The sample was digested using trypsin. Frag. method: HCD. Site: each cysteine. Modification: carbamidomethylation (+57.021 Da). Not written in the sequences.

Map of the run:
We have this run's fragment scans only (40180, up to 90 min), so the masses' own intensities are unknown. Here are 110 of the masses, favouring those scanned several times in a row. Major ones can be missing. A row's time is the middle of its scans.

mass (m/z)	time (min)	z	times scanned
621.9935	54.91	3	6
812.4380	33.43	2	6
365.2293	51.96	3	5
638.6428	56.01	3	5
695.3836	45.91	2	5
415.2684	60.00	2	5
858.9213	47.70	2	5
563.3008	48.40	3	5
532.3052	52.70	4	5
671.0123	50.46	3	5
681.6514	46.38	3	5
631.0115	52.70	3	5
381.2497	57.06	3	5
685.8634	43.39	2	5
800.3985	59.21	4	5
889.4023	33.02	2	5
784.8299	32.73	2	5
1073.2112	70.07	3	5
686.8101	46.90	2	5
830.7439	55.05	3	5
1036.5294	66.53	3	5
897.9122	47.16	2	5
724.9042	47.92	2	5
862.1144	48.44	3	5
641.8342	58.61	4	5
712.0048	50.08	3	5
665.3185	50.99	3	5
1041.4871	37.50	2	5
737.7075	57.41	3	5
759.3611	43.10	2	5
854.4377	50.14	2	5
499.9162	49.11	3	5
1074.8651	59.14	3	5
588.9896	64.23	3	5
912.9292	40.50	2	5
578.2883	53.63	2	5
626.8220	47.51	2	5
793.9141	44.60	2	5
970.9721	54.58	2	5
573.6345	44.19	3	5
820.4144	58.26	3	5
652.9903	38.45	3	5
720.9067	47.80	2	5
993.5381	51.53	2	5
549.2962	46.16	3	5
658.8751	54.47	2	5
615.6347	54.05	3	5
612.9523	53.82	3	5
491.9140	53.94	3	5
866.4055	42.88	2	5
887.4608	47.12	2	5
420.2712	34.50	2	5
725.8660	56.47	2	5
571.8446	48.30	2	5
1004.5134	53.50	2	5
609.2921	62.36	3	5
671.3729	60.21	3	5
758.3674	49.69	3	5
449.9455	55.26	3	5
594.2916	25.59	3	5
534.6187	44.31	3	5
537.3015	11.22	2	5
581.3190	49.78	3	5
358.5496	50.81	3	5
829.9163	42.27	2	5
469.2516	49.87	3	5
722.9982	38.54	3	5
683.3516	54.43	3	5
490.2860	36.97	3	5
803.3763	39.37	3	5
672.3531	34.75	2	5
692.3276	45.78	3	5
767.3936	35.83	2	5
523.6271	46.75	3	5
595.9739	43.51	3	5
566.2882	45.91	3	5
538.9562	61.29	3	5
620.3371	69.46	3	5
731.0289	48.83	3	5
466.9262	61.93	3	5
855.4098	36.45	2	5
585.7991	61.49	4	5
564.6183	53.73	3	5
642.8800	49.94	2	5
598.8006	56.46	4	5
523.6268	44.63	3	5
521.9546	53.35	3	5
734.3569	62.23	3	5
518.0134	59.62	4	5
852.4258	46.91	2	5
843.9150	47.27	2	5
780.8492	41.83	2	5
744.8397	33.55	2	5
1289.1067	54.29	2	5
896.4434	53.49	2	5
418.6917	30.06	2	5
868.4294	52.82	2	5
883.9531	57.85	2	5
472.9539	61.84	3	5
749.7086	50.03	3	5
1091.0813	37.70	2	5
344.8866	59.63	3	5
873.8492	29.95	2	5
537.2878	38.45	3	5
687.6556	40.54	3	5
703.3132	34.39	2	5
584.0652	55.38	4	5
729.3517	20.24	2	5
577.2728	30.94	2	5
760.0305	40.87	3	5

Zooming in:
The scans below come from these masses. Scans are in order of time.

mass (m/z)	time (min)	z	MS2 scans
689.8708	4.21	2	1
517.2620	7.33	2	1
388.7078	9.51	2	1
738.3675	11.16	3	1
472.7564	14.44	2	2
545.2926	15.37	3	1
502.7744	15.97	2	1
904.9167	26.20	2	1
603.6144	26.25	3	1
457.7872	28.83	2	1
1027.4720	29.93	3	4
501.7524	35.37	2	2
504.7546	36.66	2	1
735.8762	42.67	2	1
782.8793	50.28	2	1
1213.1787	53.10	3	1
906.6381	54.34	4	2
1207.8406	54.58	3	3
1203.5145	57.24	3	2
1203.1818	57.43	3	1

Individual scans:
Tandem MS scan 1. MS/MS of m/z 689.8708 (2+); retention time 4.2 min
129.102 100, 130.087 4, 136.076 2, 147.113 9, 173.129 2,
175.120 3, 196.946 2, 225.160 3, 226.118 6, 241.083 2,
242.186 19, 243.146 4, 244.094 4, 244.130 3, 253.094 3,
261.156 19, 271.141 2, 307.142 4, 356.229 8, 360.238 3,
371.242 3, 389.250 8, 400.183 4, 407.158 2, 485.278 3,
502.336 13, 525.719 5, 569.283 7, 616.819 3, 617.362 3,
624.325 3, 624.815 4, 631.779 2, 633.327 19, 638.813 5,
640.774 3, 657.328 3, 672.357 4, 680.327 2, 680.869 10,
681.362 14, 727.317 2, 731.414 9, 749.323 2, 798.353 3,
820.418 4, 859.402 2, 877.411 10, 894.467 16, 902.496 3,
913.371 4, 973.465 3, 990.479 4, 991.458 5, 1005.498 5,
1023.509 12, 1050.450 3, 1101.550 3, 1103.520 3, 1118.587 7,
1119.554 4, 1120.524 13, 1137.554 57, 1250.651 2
Potential peptides:
#1 LKNEYNDLKNK: 0.99
Annotation: 129.102 (y1-18), 1137.554 (y9), 242.186 (b2), 261.156 (y2), 633.327 (y10^2+), 894.467 (y7), 681.362 (p-17^2+), 502.336 (y4), 1120.524 (y9-17), 1023.509 (y8), 877.411 (b7), 680.869 (p-18^2+), 147.113 (y1), 356.229 (b3), 389.250 (y3), 569.283 (y9^2+), 1118.587 (b9), 1005.498 (y8-18), 244.094 (NE internal), 130.087 (y1-17), 1119.554 (y9-18), 243.146 (y2-18), 624.815 (y10-17^2+), 244.130 (y2-17), 616.819 (b10^2+), 973.465 (b8-17), 225.160 (b2-17), 371.242 (y3-18), 617.362 (y5), 1101.550 (b9-17), 624.325 (y10-18^2+), 407.158 (NEY internal), 136.076 (imm(Y)), 859.402 (b7-18)

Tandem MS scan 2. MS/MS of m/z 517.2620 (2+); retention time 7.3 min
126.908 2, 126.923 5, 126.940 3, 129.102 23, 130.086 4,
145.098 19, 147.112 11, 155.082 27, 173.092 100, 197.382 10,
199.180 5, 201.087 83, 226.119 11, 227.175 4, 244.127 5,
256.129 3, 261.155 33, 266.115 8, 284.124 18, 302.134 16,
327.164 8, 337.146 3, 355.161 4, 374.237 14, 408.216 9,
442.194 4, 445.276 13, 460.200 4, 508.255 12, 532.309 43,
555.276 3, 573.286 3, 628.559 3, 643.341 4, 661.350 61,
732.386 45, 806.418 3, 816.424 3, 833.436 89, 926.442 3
Potential peptides:
#1 AETAESALNK: 0.99
Annotation: 173.092 (a2), 833.436 (y8), 201.087 (b2), 661.350 (y6), 732.386 (y7), 532.309 (y5), 261.155 (y2), 129.102 (y1-18), 284.124 (b3-18), 302.134 (b3), 374.237 (y3), 445.276 (y4), 508.255 (p-18^2+), 147.112 (y1), 408.216 (y8-18^2+), 244.127 (y2-17), 643.341 (y6-18), 355.161 (b4-18), 130.086 (y1-17)

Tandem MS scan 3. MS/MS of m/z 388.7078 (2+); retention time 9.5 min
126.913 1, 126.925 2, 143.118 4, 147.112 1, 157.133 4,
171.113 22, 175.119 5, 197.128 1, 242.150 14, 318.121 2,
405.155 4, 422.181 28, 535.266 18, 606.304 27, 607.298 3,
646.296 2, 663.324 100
Potential peptides:
#1 IGAISCR: 0.99
Annotation: 663.324 (y6), 422.181 (y3), 606.304 (y5), 171.113 (b2), 535.266 (y4), 242.150 (b3), 175.119 (y1), 143.118 (a2), 405.155 (y3-17), 318.121 (y2-17), 646.296 (y6-17)

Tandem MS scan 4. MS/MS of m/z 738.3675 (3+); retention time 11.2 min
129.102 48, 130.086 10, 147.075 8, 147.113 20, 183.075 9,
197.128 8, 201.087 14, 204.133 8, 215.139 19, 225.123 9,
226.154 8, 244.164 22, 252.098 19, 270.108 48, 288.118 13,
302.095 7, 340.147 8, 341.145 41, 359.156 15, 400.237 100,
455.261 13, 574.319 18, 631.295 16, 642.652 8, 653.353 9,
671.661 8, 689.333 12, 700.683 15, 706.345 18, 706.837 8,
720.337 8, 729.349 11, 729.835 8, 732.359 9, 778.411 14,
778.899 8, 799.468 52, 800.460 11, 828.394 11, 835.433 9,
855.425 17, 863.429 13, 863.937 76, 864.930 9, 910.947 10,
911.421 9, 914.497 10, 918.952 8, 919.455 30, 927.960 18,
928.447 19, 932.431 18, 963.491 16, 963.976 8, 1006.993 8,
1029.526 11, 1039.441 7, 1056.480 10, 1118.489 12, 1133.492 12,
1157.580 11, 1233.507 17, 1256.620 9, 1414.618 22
Potential peptides:
#1 (ac)-ASSAQGNGNKVQDDPKAENLK: 0.99
Annotation: 400.237 (y7^2+), 863.937 (y16^2+), 799.468 (y7), 270.108 (b3-18), 129.102 (y1-18), 341.145 (b4-18), 919.455 (y17-17^2+), 1414.618 (b14), 147.113 (y1), 574.319 (y5), 927.960 (y17^2+), 855.425 (y16-17^2+), 963.491 (y18^2+), 700.683 (y20^3+), 359.156 (b4), 201.087 (b2), 778.411 (y14^2+), 288.118 (b3), 1029.526 (y9), 1157.580 (y10), 914.497 (y8), 130.086 (y1-17), 732.359 (p-18^3+), 835.433 (y15^2+), 183.075 (b2-18), 911.421 (b18-18^2+), 1006.993 (y19^2+), 226.154 (PK internal)

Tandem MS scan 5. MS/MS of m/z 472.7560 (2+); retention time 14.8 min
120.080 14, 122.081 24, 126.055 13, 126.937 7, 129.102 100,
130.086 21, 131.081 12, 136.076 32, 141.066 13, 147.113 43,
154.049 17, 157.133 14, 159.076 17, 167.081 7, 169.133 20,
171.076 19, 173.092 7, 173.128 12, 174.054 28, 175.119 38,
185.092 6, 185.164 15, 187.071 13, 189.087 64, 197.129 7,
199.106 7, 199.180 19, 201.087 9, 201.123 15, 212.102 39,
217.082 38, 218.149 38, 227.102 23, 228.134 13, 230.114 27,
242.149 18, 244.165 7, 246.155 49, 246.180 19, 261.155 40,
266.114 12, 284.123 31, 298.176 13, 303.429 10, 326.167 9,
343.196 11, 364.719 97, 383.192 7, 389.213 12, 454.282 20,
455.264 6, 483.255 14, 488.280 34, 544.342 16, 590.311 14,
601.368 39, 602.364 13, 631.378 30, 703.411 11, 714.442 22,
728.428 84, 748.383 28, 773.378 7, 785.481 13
Potential peptides:
#1 SEPSLNAVK: 0.80
Annotation: 129.102 (y1-18), 364.719 (y7^2+), 728.428 (y7), 189.087 (a2), 147.113 (y1), 217.082 (b2), 631.378 (y6), 130.086 (y1-17), 246.180 (y2), 544.342 (y5), 483.255 (PSLNA internal), 298.176 (PSL internal)

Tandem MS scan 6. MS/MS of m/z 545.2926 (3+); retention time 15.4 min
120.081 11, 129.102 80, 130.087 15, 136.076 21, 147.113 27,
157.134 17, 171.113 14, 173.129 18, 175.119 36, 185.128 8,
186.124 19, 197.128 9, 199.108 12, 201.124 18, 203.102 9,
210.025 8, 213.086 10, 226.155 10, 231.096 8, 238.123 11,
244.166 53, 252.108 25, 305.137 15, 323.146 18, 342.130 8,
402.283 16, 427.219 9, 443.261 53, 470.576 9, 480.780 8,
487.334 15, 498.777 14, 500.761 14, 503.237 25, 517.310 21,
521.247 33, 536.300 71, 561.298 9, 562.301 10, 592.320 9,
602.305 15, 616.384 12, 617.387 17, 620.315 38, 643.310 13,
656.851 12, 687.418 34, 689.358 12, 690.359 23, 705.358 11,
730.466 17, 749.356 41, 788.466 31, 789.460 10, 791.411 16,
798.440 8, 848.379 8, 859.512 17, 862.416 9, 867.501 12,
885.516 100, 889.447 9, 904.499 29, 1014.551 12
Potential peptides:
#1 HNAPTVEPTGIDKVR: 0.99
Annotation: 885.516 (y8), 443.261 (y8^2+), 749.356 (b7), 620.315 (b6), 175.119 (y1), 687.418 (y6), 521.247 (b5), 788.466 (y7), 252.108 (b2), 503.237 (b5-18), 517.310 (y4), 173.129 (TV-28 internal), 323.146 (b3), 201.124 (TV internal), 402.283 (y3), 305.137 (b3-18), 602.305 (b6-18), 498.777 (y9-18^2+), 171.113 (GI internal), 199.108 (PT internal), 867.501 (y8-18), 1014.551 (y9), 427.219 (PTVE internal), 592.320 (a6)

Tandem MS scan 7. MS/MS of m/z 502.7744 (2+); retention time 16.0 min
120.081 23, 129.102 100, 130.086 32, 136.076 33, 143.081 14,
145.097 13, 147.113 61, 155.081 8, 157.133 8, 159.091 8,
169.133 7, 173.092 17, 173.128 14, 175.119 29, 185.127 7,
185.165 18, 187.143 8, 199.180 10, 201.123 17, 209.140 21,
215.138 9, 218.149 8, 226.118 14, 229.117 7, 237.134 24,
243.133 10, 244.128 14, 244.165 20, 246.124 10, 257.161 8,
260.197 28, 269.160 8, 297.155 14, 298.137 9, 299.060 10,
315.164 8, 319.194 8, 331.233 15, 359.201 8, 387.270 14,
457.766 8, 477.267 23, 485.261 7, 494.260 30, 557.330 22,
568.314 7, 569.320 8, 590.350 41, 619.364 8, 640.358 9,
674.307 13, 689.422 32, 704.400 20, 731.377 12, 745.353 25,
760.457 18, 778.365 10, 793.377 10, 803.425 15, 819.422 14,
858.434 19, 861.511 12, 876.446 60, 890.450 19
Potential peptides:
#1 KGDFPEALK: 0.99
Annotation: 129.102 (y1-18), 147.113 (y1), 876.446 (y8), 130.086 (y1-17), 494.260 (p-17^2+), 260.197 (y2), 745.353 (b7), 120.081 (imm(F)), 557.330 (y5), 704.400 (y6), 858.434 (b8), 331.233 (y3), 819.422 (y7), 674.307 (b6), 298.137 (PEA internal)

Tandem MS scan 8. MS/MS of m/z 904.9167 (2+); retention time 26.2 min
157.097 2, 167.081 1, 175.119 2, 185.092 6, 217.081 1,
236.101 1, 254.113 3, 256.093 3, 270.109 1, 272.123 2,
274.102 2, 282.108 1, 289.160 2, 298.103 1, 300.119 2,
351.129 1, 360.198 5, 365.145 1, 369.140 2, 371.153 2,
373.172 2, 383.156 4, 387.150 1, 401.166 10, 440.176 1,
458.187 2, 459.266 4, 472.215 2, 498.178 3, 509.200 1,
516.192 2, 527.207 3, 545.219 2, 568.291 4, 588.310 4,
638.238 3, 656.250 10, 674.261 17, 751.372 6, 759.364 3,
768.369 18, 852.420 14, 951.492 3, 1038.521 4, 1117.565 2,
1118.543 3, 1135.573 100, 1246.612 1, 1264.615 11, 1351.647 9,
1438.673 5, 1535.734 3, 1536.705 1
Potential peptides:
#1 ASN(deam)PSSEPSVTYEVANR: 0.95
Annotation: 1135.573 (y10), 768.369 (y14^2+), 674.261 (b7), 852.420 (y7), 1264.615 (y11), 401.166 (PSSE internal), 656.250 (b7-18), 1351.647 (y12), 185.092 (PS internal), 751.372 (y6), 360.198 (y3), 1438.673 (y13), 1038.521 (y9), 459.266 (y4), 568.291 (y10^2+), 588.310 (y5), 1535.734 (y14), 254.113 (PSS-18 internal), 951.492 (y8), 256.093 (b3-18), 527.207 (b6-18), 759.364 (y14-18^2+), 1118.543 (y10-17), 274.102 (b3), 545.219 (b6), 1117.565 (y10-18), 157.097 (PS-28 internal), 272.123 (PSS internal), 458.187 (b5), 300.119 (SN(deam)P internal), 289.160 (y2), 175.119 (y1), 371.153 (b4), 440.176 (b5-18), 217.081 (SE internal), 282.108 (SN(deam)P-18 internal), 387.150 (SN(deam)PS internal), 1246.612 (y11-18), 167.081 (PS-18 internal)

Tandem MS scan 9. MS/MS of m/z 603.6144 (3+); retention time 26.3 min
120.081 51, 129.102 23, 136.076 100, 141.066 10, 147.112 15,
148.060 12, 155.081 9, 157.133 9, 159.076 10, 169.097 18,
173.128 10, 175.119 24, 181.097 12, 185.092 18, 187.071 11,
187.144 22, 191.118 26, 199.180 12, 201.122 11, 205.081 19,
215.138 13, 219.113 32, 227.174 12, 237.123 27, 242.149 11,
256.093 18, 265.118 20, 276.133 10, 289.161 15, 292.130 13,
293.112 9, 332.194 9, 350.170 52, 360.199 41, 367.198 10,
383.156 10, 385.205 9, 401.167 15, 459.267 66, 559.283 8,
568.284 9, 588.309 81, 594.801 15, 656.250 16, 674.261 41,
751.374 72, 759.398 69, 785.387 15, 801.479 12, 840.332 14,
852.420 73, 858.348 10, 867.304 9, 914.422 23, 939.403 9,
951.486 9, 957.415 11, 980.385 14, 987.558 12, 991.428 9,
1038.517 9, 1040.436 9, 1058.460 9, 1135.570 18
The same neutral mass as scan 8, at another charge and at about the same time. Recurring here: that scan's y4, y5, y6, y7, y8, y9, y10 and y10^2+.
Potential peptides:
#1 ASN(deam)PSSEPSVTYEVANR: 0.95
Annotation: 136.076 (imm(Y)), 588.309 (y5), 852.420 (y7), 751.374 (y6), 459.267 (y4), 674.261 (b7), 360.199 (y3), 237.123 (TY-28 internal), 175.119 (y1), 265.118 (TY internal), 256.093 (b3-18), 185.092 (PS internal), 1135.570 (y10), 656.250 (b7-18), 289.161 (y2), 401.167 (PSSE internal), 840.332 (b9-18), 201.122 (VT internal), 957.415 (b10), 858.348 (b9), 159.076 (b2), 141.066 (b2-18), 173.128 (VT-28 internal), 1058.460 (b11), 568.284 (y10^2+), 1038.517 (y9), 293.112 (YE internal), 939.403 (b10-18), 951.486 (y8), 385.205 (PSVT internal), 559.283 (y10-18^2+)

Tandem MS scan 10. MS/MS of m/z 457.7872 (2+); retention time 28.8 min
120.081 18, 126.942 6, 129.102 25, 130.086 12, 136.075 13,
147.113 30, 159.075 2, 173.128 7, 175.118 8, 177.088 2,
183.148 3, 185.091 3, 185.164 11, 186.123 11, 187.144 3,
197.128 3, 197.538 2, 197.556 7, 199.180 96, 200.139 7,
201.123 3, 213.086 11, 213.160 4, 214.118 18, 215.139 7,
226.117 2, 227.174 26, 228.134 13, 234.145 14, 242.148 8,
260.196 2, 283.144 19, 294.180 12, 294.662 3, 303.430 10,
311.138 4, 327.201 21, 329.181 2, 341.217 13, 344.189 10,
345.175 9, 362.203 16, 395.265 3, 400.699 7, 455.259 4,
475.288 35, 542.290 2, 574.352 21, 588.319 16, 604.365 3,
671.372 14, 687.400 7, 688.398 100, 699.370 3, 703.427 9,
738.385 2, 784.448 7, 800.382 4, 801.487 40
Potential peptides:
#1 ILNVLQSK: 0.98
Annotation: 688.398 (y6), 199.180 (a2), 801.487 (y7), 475.288 (y4), 147.113 (y1), 227.174 (b2), 129.102 (y1-18), 327.201 (LNV internal), 574.352 (y5), 214.118 (NV internal), 362.203 (y3), 671.372 (y6-17), 234.145 (y2), 228.134 (LN internal), 341.217 (b3), 130.086 (y1-17), 185.164 (VL-28 internal), 186.123 (NV-28 internal), 344.189 (y3-18), 345.175 (y3-17), 242.148 (LQ internal), 200.139 (LN-28 internal), 784.448 (y7-17), 213.160 (VL internal), 455.259 (NVLQ internal), 329.181 (LQS internal)

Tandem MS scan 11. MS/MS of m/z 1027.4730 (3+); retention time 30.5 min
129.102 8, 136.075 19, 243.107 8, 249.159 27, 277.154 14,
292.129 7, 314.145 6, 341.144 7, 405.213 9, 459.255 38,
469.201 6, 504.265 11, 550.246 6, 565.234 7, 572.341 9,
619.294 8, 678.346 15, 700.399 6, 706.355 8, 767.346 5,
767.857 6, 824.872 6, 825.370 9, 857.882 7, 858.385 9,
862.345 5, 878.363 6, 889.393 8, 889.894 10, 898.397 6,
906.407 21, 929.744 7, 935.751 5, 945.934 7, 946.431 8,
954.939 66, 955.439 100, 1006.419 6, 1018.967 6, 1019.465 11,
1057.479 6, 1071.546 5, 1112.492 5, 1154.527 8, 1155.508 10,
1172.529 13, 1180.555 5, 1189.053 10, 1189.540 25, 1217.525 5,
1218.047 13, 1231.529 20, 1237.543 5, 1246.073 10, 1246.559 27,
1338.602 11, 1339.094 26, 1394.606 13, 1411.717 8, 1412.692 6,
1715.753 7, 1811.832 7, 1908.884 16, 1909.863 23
Potential peptides: no peptide assigned

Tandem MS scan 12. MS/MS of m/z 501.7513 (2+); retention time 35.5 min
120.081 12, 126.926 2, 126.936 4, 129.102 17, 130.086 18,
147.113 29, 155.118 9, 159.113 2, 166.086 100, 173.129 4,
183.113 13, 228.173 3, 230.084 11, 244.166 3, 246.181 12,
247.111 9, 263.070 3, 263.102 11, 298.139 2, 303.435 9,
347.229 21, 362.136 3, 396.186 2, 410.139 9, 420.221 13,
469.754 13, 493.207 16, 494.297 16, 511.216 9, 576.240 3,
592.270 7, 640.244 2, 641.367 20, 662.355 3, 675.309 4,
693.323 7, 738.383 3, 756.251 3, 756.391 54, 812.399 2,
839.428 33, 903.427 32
Potential peptides:
#1 VM(ox)DFFTVK: 0.99
Annotation: 756.391 (y6), 839.428 (y7-64), 903.427 (y7), 147.113 (y1), 347.229 (y3), 641.367 (y5), 130.086 (y1-17), 129.102 (y1-18), 494.297 (y4), 469.754 (p-64^2+), 183.113 (b2-64), 120.081 (imm(F)), 246.181 (y2), 263.102 (DF internal), 410.139 (M(ox)DF internal), 511.216 (DFFT internal), 247.111 (b2), 693.323 (b6-64), 362.136 (b3), 263.070 (M(ox)D internal), 738.383 (y6-18), 298.139 (b3-64)

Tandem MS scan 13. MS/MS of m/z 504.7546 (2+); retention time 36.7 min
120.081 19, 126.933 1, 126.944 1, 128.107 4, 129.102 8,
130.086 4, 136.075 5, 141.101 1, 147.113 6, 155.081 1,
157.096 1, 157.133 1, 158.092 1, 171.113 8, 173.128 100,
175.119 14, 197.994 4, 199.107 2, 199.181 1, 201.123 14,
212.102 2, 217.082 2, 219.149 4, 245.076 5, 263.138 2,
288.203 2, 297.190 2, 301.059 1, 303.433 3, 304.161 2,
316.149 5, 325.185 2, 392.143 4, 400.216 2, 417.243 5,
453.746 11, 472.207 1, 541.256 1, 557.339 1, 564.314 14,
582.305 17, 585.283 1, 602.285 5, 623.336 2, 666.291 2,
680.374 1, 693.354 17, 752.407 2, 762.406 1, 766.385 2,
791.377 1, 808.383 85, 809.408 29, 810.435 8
Potential peptides:
#1 SIDEFLER: 0.99
Annotation: 173.128 (a2), 808.383 (y6), 120.081 (imm(F)), 693.354 (y5), 175.119 (y1), 564.314 (y4), 201.123 (b2), 417.243 (y3), 316.149 (b3), 245.076 (DE internal), 392.143 (DEF internal), 217.082 (DE-28 internal), 304.161 (y2), 400.216 (y3-17), 158.092 (y1-17)

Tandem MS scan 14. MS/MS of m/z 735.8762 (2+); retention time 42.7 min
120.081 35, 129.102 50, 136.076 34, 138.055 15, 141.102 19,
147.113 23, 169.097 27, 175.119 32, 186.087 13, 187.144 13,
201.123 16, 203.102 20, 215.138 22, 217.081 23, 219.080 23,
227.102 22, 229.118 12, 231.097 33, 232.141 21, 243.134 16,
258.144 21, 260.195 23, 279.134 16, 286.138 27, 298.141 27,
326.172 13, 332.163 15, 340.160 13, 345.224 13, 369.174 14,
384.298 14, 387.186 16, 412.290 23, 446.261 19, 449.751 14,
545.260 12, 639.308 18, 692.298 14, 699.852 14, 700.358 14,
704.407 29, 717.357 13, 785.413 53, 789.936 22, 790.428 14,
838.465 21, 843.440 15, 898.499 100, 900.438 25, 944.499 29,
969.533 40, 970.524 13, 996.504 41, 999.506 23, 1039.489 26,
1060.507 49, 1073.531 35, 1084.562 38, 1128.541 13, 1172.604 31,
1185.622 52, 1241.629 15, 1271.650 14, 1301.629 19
Potential peptides:
#1 DGITDAPNQIADLK: 0.99
Annotation: 898.499 (y8), 1185.622 (y11), 129.102 (y1-18), 969.533 (y9), 1084.562 (y10), 286.138 (b3), 147.113 (y1), 260.195 (y2), 258.144 (a3), 446.261 (y4), 639.308 (PNQIAD internal), 387.186 (b4), 449.751 (y8^2+), 369.174 (b4-18), 340.160 (PNQ internal)

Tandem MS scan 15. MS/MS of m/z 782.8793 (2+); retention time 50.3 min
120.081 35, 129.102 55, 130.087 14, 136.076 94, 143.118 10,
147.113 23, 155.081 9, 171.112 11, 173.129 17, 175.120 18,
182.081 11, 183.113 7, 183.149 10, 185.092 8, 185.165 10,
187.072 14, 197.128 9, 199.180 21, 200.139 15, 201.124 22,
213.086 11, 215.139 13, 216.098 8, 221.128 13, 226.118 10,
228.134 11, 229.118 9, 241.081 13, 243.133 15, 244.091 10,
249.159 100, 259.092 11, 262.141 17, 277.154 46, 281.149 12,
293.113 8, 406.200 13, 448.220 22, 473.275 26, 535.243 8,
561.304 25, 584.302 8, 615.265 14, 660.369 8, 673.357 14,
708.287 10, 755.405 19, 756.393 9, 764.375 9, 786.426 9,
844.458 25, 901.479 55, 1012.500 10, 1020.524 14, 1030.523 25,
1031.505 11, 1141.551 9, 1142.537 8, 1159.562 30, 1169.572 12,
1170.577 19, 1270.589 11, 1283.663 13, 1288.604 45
Potential peptides:
#1 YLEEEGPSVLWDK: 0.99
Annotation: 249.159 (a2), 136.076 (imm(Y)), 901.479 (y8), 129.102 (y1-18), 277.154 (b2), 1288.604 (y11), 1159.562 (y10), 844.458 (y7), 1030.523 (y9), 561.304 (y4), 147.113 (y1), 448.220 (y3), 262.141 (y2), 243.133 (LE internal), 130.087 (y1-17), 187.072 (EG internal), 241.081 (EE-18 internal), 215.139 (LE-28 internal), 406.200 (b3), 259.092 (EE internal), 1270.589 (y11-18), 1012.500 (y9-18), 155.081 (GP internal), 1141.551 (y10-18), 660.369 (y5), 535.243 (b4), 1142.537 (y10-17), 185.092 (PS internal)

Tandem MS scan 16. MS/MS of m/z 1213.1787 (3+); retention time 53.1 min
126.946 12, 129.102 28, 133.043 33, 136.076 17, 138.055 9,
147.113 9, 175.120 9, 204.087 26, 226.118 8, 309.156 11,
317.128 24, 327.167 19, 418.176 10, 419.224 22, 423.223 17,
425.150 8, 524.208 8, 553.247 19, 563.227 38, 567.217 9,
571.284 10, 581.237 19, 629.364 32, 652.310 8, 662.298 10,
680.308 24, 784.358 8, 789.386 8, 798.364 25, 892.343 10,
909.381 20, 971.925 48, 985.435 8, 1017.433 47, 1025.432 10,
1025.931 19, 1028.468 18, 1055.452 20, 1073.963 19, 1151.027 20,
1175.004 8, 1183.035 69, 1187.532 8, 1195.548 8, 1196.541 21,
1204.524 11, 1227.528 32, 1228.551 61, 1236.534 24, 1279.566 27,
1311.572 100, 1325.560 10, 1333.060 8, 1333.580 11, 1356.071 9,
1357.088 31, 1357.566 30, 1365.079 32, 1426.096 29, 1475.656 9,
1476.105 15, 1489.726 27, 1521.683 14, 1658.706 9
Potential peptides:
#1 GVCTYVNDPCPPDIPYDCRDQM(diox)YCPLGTNK: 0.35
Annotation: 563.227 (b5-18), 133.043 (imm(C(cam))), 1227.528 (y20-18^2+), 1365.079 (y22^2+), 629.364 (y6), 129.102 (a2), 1236.534 (y20^2+), 317.128 (b3), 680.308 (b6), 419.224 (y4), 909.381 (b8), 553.247 (a5), 1025.931 (y16^2+ iso1), 581.237 (b5), 136.076 (imm(Y)), 423.223 (PPDI internal), 892.343 (b8-17), 662.298 (b6-18), 418.176 (b4), 1025.432 (y16^2+), 147.113 (y1), 1356.071 (y22-18^2+), 652.310 (a6), 425.150 (CTY internal), 789.386 (y7)

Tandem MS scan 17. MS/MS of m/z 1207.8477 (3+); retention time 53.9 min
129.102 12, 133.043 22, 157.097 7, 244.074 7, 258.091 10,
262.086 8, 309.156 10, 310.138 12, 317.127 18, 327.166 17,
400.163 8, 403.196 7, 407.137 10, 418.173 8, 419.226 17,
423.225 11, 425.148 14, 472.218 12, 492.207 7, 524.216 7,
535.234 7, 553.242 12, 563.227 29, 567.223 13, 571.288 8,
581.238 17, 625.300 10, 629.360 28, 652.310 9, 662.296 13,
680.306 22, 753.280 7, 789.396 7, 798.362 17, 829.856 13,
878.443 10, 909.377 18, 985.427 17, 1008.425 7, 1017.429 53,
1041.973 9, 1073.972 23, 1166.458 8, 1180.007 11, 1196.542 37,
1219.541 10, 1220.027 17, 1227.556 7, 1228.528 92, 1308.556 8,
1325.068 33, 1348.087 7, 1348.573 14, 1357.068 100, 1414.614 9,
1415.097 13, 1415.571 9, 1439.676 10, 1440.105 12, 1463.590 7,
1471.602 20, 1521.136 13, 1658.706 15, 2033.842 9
Potential peptides:
#1 GVCTYVNDPCPPDIPYDCRDQM(ox)YCPLGTNK: 0.99
Annotation: 1357.068 (y22^2+), 1228.528 (y20^2+), 1017.429 (y16^2+), 1196.542 (y20-64^2+), 563.227 (b5-18), 629.360 (y6), 1073.972 (y17^2+), 133.043 (imm(C(cam))), 680.306 (b6), 1471.602 (y24^2+), 909.377 (b8), 317.127 (b3), 985.427 (y16-64^2+), 581.238 (b5), 419.226 (y4), 1220.027 (y20-17^2+), 1658.706 (y13), 1348.573 (y22-17^2+), 425.148 (CTY internal), 662.296 (b6-18), 829.856 (y13^2+), 567.223 (PCPPD internal), 1521.136 (y25^2+), 553.242 (a5), 310.138 (PPD internal), 129.102 (a2), 1180.007 (y19^2+), 423.225 (PPDI internal), 258.091 (PC internal), 1219.541 (y20-18^2+), 407.137 (CTY-18 internal), 652.310 (a6), 2033.842 (y16), 1041.973 (y17-64^2+), 418.173 (b4), 400.163 (b4-18), 1308.556 (y21^2+), 262.086 (CT internal), 1166.458 (b10), 789.396 (y7), 524.216 (VCTY internal), 1227.556 (y10), 244.074 (CT-18 internal), 157.097 (b2), 1348.087 (y22-18^2+), 1008.425 (y16-18^2+), 492.207 (YVND internal)

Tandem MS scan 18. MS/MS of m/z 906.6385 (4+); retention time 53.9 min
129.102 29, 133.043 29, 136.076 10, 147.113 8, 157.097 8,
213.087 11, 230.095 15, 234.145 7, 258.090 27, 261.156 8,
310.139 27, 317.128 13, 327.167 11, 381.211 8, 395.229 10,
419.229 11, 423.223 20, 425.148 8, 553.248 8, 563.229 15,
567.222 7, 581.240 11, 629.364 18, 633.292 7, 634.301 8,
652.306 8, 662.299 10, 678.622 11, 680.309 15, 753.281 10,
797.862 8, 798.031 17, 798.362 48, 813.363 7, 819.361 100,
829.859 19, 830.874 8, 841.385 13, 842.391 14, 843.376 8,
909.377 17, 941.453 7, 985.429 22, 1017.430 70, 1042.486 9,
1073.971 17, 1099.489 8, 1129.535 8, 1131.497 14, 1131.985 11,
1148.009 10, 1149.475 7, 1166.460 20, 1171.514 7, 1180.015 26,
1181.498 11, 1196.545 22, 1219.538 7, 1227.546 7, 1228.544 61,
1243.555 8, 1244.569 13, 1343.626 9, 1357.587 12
Potential peptides:
#1 GVCTYVNDPCPPDIPYDCRDQM(ox)YCPLGTNK isolated at M+2: 0.99
Annotation: 819.361 (y20^3+), 1017.430 (y16^2+), 1228.544 (y20^2+), 798.362 (y13-64^2+ iso1), 133.043 (imm(C(cam))), 129.102 (a2), 310.139 (PPD internal), 258.090 (PC internal), 1180.015 (y19^2+), 985.429 (y16-64^2+), 1196.545 (y20-64^2+), 423.223 (PPDI internal), 1166.460 (b10), 829.859 (y13^2+), 629.364 (y6), 909.377 (b8), 1073.971 (y17^2+), 230.095 (PC-28 internal), 563.229 (b5-18), 680.309 (b6), 317.128 (b3), 581.240 (b5), 213.087 (DP internal), 678.622 (y16^3+), 419.229 (y4), 136.076 (imm(Y)), 1148.009 (y19-64^2+), 662.299 (b6-18), 147.113 (y1), 425.148 (CTY internal), 553.248 (a5), 797.862 (y13-64^2+), 157.097 (b2), 261.156 (y2), 1099.489 (y9), 1219.538 (y20-18^2+), 567.222 (PCPPD internal), 1227.546 (y10)

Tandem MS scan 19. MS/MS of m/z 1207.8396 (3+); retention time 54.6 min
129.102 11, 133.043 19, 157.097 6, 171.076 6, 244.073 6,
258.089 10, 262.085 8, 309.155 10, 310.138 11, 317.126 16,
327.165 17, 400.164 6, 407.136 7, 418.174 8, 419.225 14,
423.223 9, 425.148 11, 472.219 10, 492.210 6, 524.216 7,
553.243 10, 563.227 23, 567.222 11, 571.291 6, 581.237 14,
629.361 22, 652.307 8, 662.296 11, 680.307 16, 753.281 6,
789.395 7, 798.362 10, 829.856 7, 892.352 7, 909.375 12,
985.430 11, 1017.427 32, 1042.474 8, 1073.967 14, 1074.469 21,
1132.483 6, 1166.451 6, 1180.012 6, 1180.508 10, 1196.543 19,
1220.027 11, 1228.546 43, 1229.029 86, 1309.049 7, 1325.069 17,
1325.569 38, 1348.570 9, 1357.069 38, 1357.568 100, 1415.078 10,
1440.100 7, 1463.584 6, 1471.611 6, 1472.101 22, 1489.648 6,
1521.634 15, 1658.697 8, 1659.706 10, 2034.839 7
Same precursor as scan 17. Shared peaks include that scan's y13, y13^2+, y16^2+, y17^2+, y19^2+, y20^2+, y22^2+ and y24^2+.
Potential peptides:
#1 GVCTYVNDPCPPDIPYDCRDQM(ox)YCPLGTNK: 0.90
Annotation: 1357.568 (y22^2+ iso1), 1228.546 (y20^2+), 1325.569 (y22-64^2+ iso1), 1357.069 (y22^2+), 1017.427 (y16^2+), 563.227 (b5-18), 629.361 (y6), 1074.469 (y17^2+ iso1), 1196.543 (y20-64^2+), 133.043 (imm(C(cam))), 1325.069 (y22-64^2+), 317.126 (b3), 680.307 (b6), 419.225 (y4), 581.237 (b5), 1073.967 (y17^2+), 909.375 (b8), 985.430 (y16-64^2+), 662.296 (b6-18), 129.102 (a2), 425.148 (CTY internal), 1220.027 (y20-17^2+), 567.222 (PCPPD internal), 310.138 (PPD internal), 1659.706 (y13 iso1), 553.243 (a5), 258.089 (PC internal), 1180.508 (y19^2+ iso1), 1348.570 (y22-17^2+), 423.223 (PPDI internal), 262.085 (CT internal), 418.174 (b4), 652.307 (a6), 1658.697 (y13), 407.136 (CTY-18 internal), 829.856 (y13^2+), 789.395 (y7), 524.216 (VCTY internal), 892.352 (b8-17), 400.164 (b4-18), 1166.451 (b10), 1471.611 (y24^2+), 157.097 (b2), 244.073 (CT-18 internal), 492.210 (YVND internal), 1180.012 (y19^2+)

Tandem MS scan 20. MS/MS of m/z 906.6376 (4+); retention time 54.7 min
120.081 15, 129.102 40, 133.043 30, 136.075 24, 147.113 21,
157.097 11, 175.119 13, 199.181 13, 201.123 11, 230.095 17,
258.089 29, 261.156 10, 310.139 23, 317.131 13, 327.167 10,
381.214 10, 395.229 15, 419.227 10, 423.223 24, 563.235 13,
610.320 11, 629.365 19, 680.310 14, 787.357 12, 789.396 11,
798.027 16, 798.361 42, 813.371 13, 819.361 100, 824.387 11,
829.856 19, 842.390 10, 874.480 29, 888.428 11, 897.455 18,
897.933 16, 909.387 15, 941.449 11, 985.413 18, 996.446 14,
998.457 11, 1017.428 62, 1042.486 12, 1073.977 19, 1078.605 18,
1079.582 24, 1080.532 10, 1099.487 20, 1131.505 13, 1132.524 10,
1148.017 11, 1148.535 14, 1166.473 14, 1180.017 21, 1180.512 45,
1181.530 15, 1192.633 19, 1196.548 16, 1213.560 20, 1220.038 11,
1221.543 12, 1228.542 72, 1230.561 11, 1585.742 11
Potential peptides:
#1 GVCTYVNDPCPPDIPYDCRDQM(ox)YCPLGTNK isolated at M+2: 0.99
Annotation: 819.361 (y20^3+), 1228.542 (y20^2+), 1017.428 (y16^2+), 1180.512 (y19^2+ iso1), 129.102 (a2), 133.043 (imm(C(cam))), 258.089 (PC internal), 136.075 (imm(Y)), 423.223 (PPDI internal), 310.139 (PPD internal), 1180.017 (y19^2+), 147.113 (y1), 1099.487 (y9), 829.856 (y13^2+), 1073.977 (y17^2+), 629.365 (y6), 230.095 (PC-28 internal), 1196.548 (y20-64^2+), 909.387 (b8), 680.310 (b6), 1166.473 (b10), 563.235 (b5-18), 317.131 (b3), 1131.505 (y18^2+), 1220.038 (y20-17^2+), 789.396 (y7), 157.097 (b2), 1148.017 (y19-64^2+), 419.227 (y4), 261.156 (y2)

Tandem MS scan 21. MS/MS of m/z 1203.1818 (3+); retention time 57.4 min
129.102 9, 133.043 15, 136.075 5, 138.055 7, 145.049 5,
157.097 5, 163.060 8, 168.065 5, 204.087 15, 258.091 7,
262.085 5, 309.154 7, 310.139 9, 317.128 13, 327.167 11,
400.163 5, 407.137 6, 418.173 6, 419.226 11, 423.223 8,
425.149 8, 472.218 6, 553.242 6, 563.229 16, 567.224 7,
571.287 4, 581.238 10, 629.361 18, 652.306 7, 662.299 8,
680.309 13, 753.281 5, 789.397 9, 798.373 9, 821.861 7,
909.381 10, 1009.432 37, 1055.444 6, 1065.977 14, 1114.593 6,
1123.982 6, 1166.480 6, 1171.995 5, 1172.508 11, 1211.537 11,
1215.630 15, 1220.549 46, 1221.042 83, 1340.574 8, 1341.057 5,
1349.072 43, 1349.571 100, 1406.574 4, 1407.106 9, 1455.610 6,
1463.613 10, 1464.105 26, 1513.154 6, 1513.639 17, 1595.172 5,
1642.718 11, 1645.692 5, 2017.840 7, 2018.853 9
Potential peptides:
#1 GVCTYVNDPCPPDIPYDCRDQMYCPLGTNK isolated at M+2: 0.65
#2 GVCTYVN(deam)DPCPPDIPYDCRDQMYCPLGTNK isolated at M+1: 0.30
Annotation (top candidate): 1349.571 (y22^2+ iso1), 1221.042 (y20^2+ iso1), 1220.549 (y20^2+), 1349.072 (y22^2+), 1009.432 (y16^2+), 1464.105 (y24^2+ iso1), 629.361 (y6), 563.229 (b5-18), 133.043 (imm(C(cam))), 1065.977 (y17^2+), 680.309 (b6), 317.128 (b3), 1642.718 (y13), 1211.537 (y10), 419.226 (y4), 581.238 (b5), 909.381 (b8), 1463.613 (y24^2+), 2018.853 (y16 iso1), 310.139 (PPD internal), 789.397 (y7), 129.102 (a2), 662.299 (b6-18), 423.223 (PPDI internal), 425.149 (CTY internal), 1340.574 (y22-17^2+), 567.224 (PCPPD internal), 258.091 (PC internal), 2017.840 (y16), 821.861 (y13^2+), 553.242 (a5), 1166.480 (b10), 1513.154 (y25^2+), 407.137 (CTY-18 internal), 418.173 (b4), 400.163 (b4-18), 136.075 (imm(Y)), 262.085 (CT internal), 157.097 (b2), 1171.995 (y19^2+), 1406.574 (y23^2+)

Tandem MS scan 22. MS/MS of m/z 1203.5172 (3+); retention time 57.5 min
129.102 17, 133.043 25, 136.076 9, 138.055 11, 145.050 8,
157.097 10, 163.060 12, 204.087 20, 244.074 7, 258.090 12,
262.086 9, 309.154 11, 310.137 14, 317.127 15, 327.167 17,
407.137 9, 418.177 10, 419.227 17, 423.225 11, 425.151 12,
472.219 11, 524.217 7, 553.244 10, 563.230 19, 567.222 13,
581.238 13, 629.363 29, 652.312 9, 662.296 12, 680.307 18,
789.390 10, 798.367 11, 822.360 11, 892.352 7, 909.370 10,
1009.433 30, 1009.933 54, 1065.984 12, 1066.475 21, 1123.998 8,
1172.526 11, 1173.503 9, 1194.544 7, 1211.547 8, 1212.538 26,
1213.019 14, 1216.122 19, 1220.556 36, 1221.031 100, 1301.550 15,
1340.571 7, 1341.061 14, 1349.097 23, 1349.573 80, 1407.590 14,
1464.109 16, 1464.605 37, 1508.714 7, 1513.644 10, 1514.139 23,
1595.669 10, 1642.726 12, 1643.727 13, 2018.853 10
Potential peptides:
#1 GVCTYVNDPCPPDIPYDCRDQ(deam)MYCPLGTNK isolated at M+2: 0.90
Annotation: 1221.031 (y20^2+), 1349.573 (y22^2+), 1009.933 (y16^2+), 1464.605 (y24^2+ iso1), 629.363 (y6), 1212.538 (y10), 133.043 (imm(C(cam))), 1514.139 (y25^2+ iso1), 1066.475 (y17^2+), 563.230 (b5-18), 680.307 (b6), 129.102 (a2), 419.227 (y4), 1464.109 (y24^2+), 317.127 (b3), 310.137 (PPD internal), 1341.061 (y22-17^2+), 1643.727 (y13), 567.222 (PCPPD internal), 581.238 (b5), 425.151 (CTY internal), 662.296 (b6-18), 258.090 (PC internal), 1172.526 (y19^2+), 822.360 (y13^2+), 423.225 (PPDI internal), 157.097 (b2), 553.244 (a5), 1513.644 (y25^2+), 418.177 (b4), 789.390 (y7), 2018.853 (y16), 909.370 (b8), 407.137 (CTY-18 internal), 262.086 (CT internal), 652.312 (a6), 136.076 (imm(Y)), 1123.998 (y18^2+), 524.217 (VCTY internal), 1194.544 (y10-18), 892.352 (b8-17), 1340.571 (y22-18^2+), 244.074 (CT-18 internal)

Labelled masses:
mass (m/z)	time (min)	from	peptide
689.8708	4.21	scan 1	LKNEYNDLKNK
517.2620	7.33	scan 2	AETAESALNK
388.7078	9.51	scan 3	IGAISCR
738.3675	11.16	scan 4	(ac)-ASSAQGNGNKVQDDPKAENLK
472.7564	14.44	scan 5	SEPSLNAVK (uncertain)
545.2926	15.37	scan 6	HNAPTVEPTGIDKVR
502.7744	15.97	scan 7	KGDFPEALK
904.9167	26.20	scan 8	ASN(deam)PSSEPSVTYEVANR
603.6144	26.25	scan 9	ASN(deam)PSSEPSVTYEVANR
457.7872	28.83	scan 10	ILNVLQSK
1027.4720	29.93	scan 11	unknown
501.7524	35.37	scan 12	VM(ox)DFFTVK
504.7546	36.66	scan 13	SIDEFLER
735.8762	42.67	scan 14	DGITDAPNQIADLK
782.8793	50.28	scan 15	YLEEEGPSVLWDK
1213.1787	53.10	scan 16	GVCTYVNDPCPPDIPYDCRDQM(diox)YCPLGTNK (only a guess)
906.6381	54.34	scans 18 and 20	GVCTYVNDPCPPDIPYDCRDQM(ox)YCPLGTNK isolated at M+2
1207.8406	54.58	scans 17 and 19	GVCTYVNDPCPPDIPYDCRDQM(ox)YCPLGTNK
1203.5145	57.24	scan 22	GVCTYVNDPCPPDIPYDCRDQ(deam)MYCPLGTNK isolated at M+2
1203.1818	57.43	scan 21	GVCTYVNDPCPPDIPYDCRDQMYCPLGTNK isolated at M+2 (uncertain)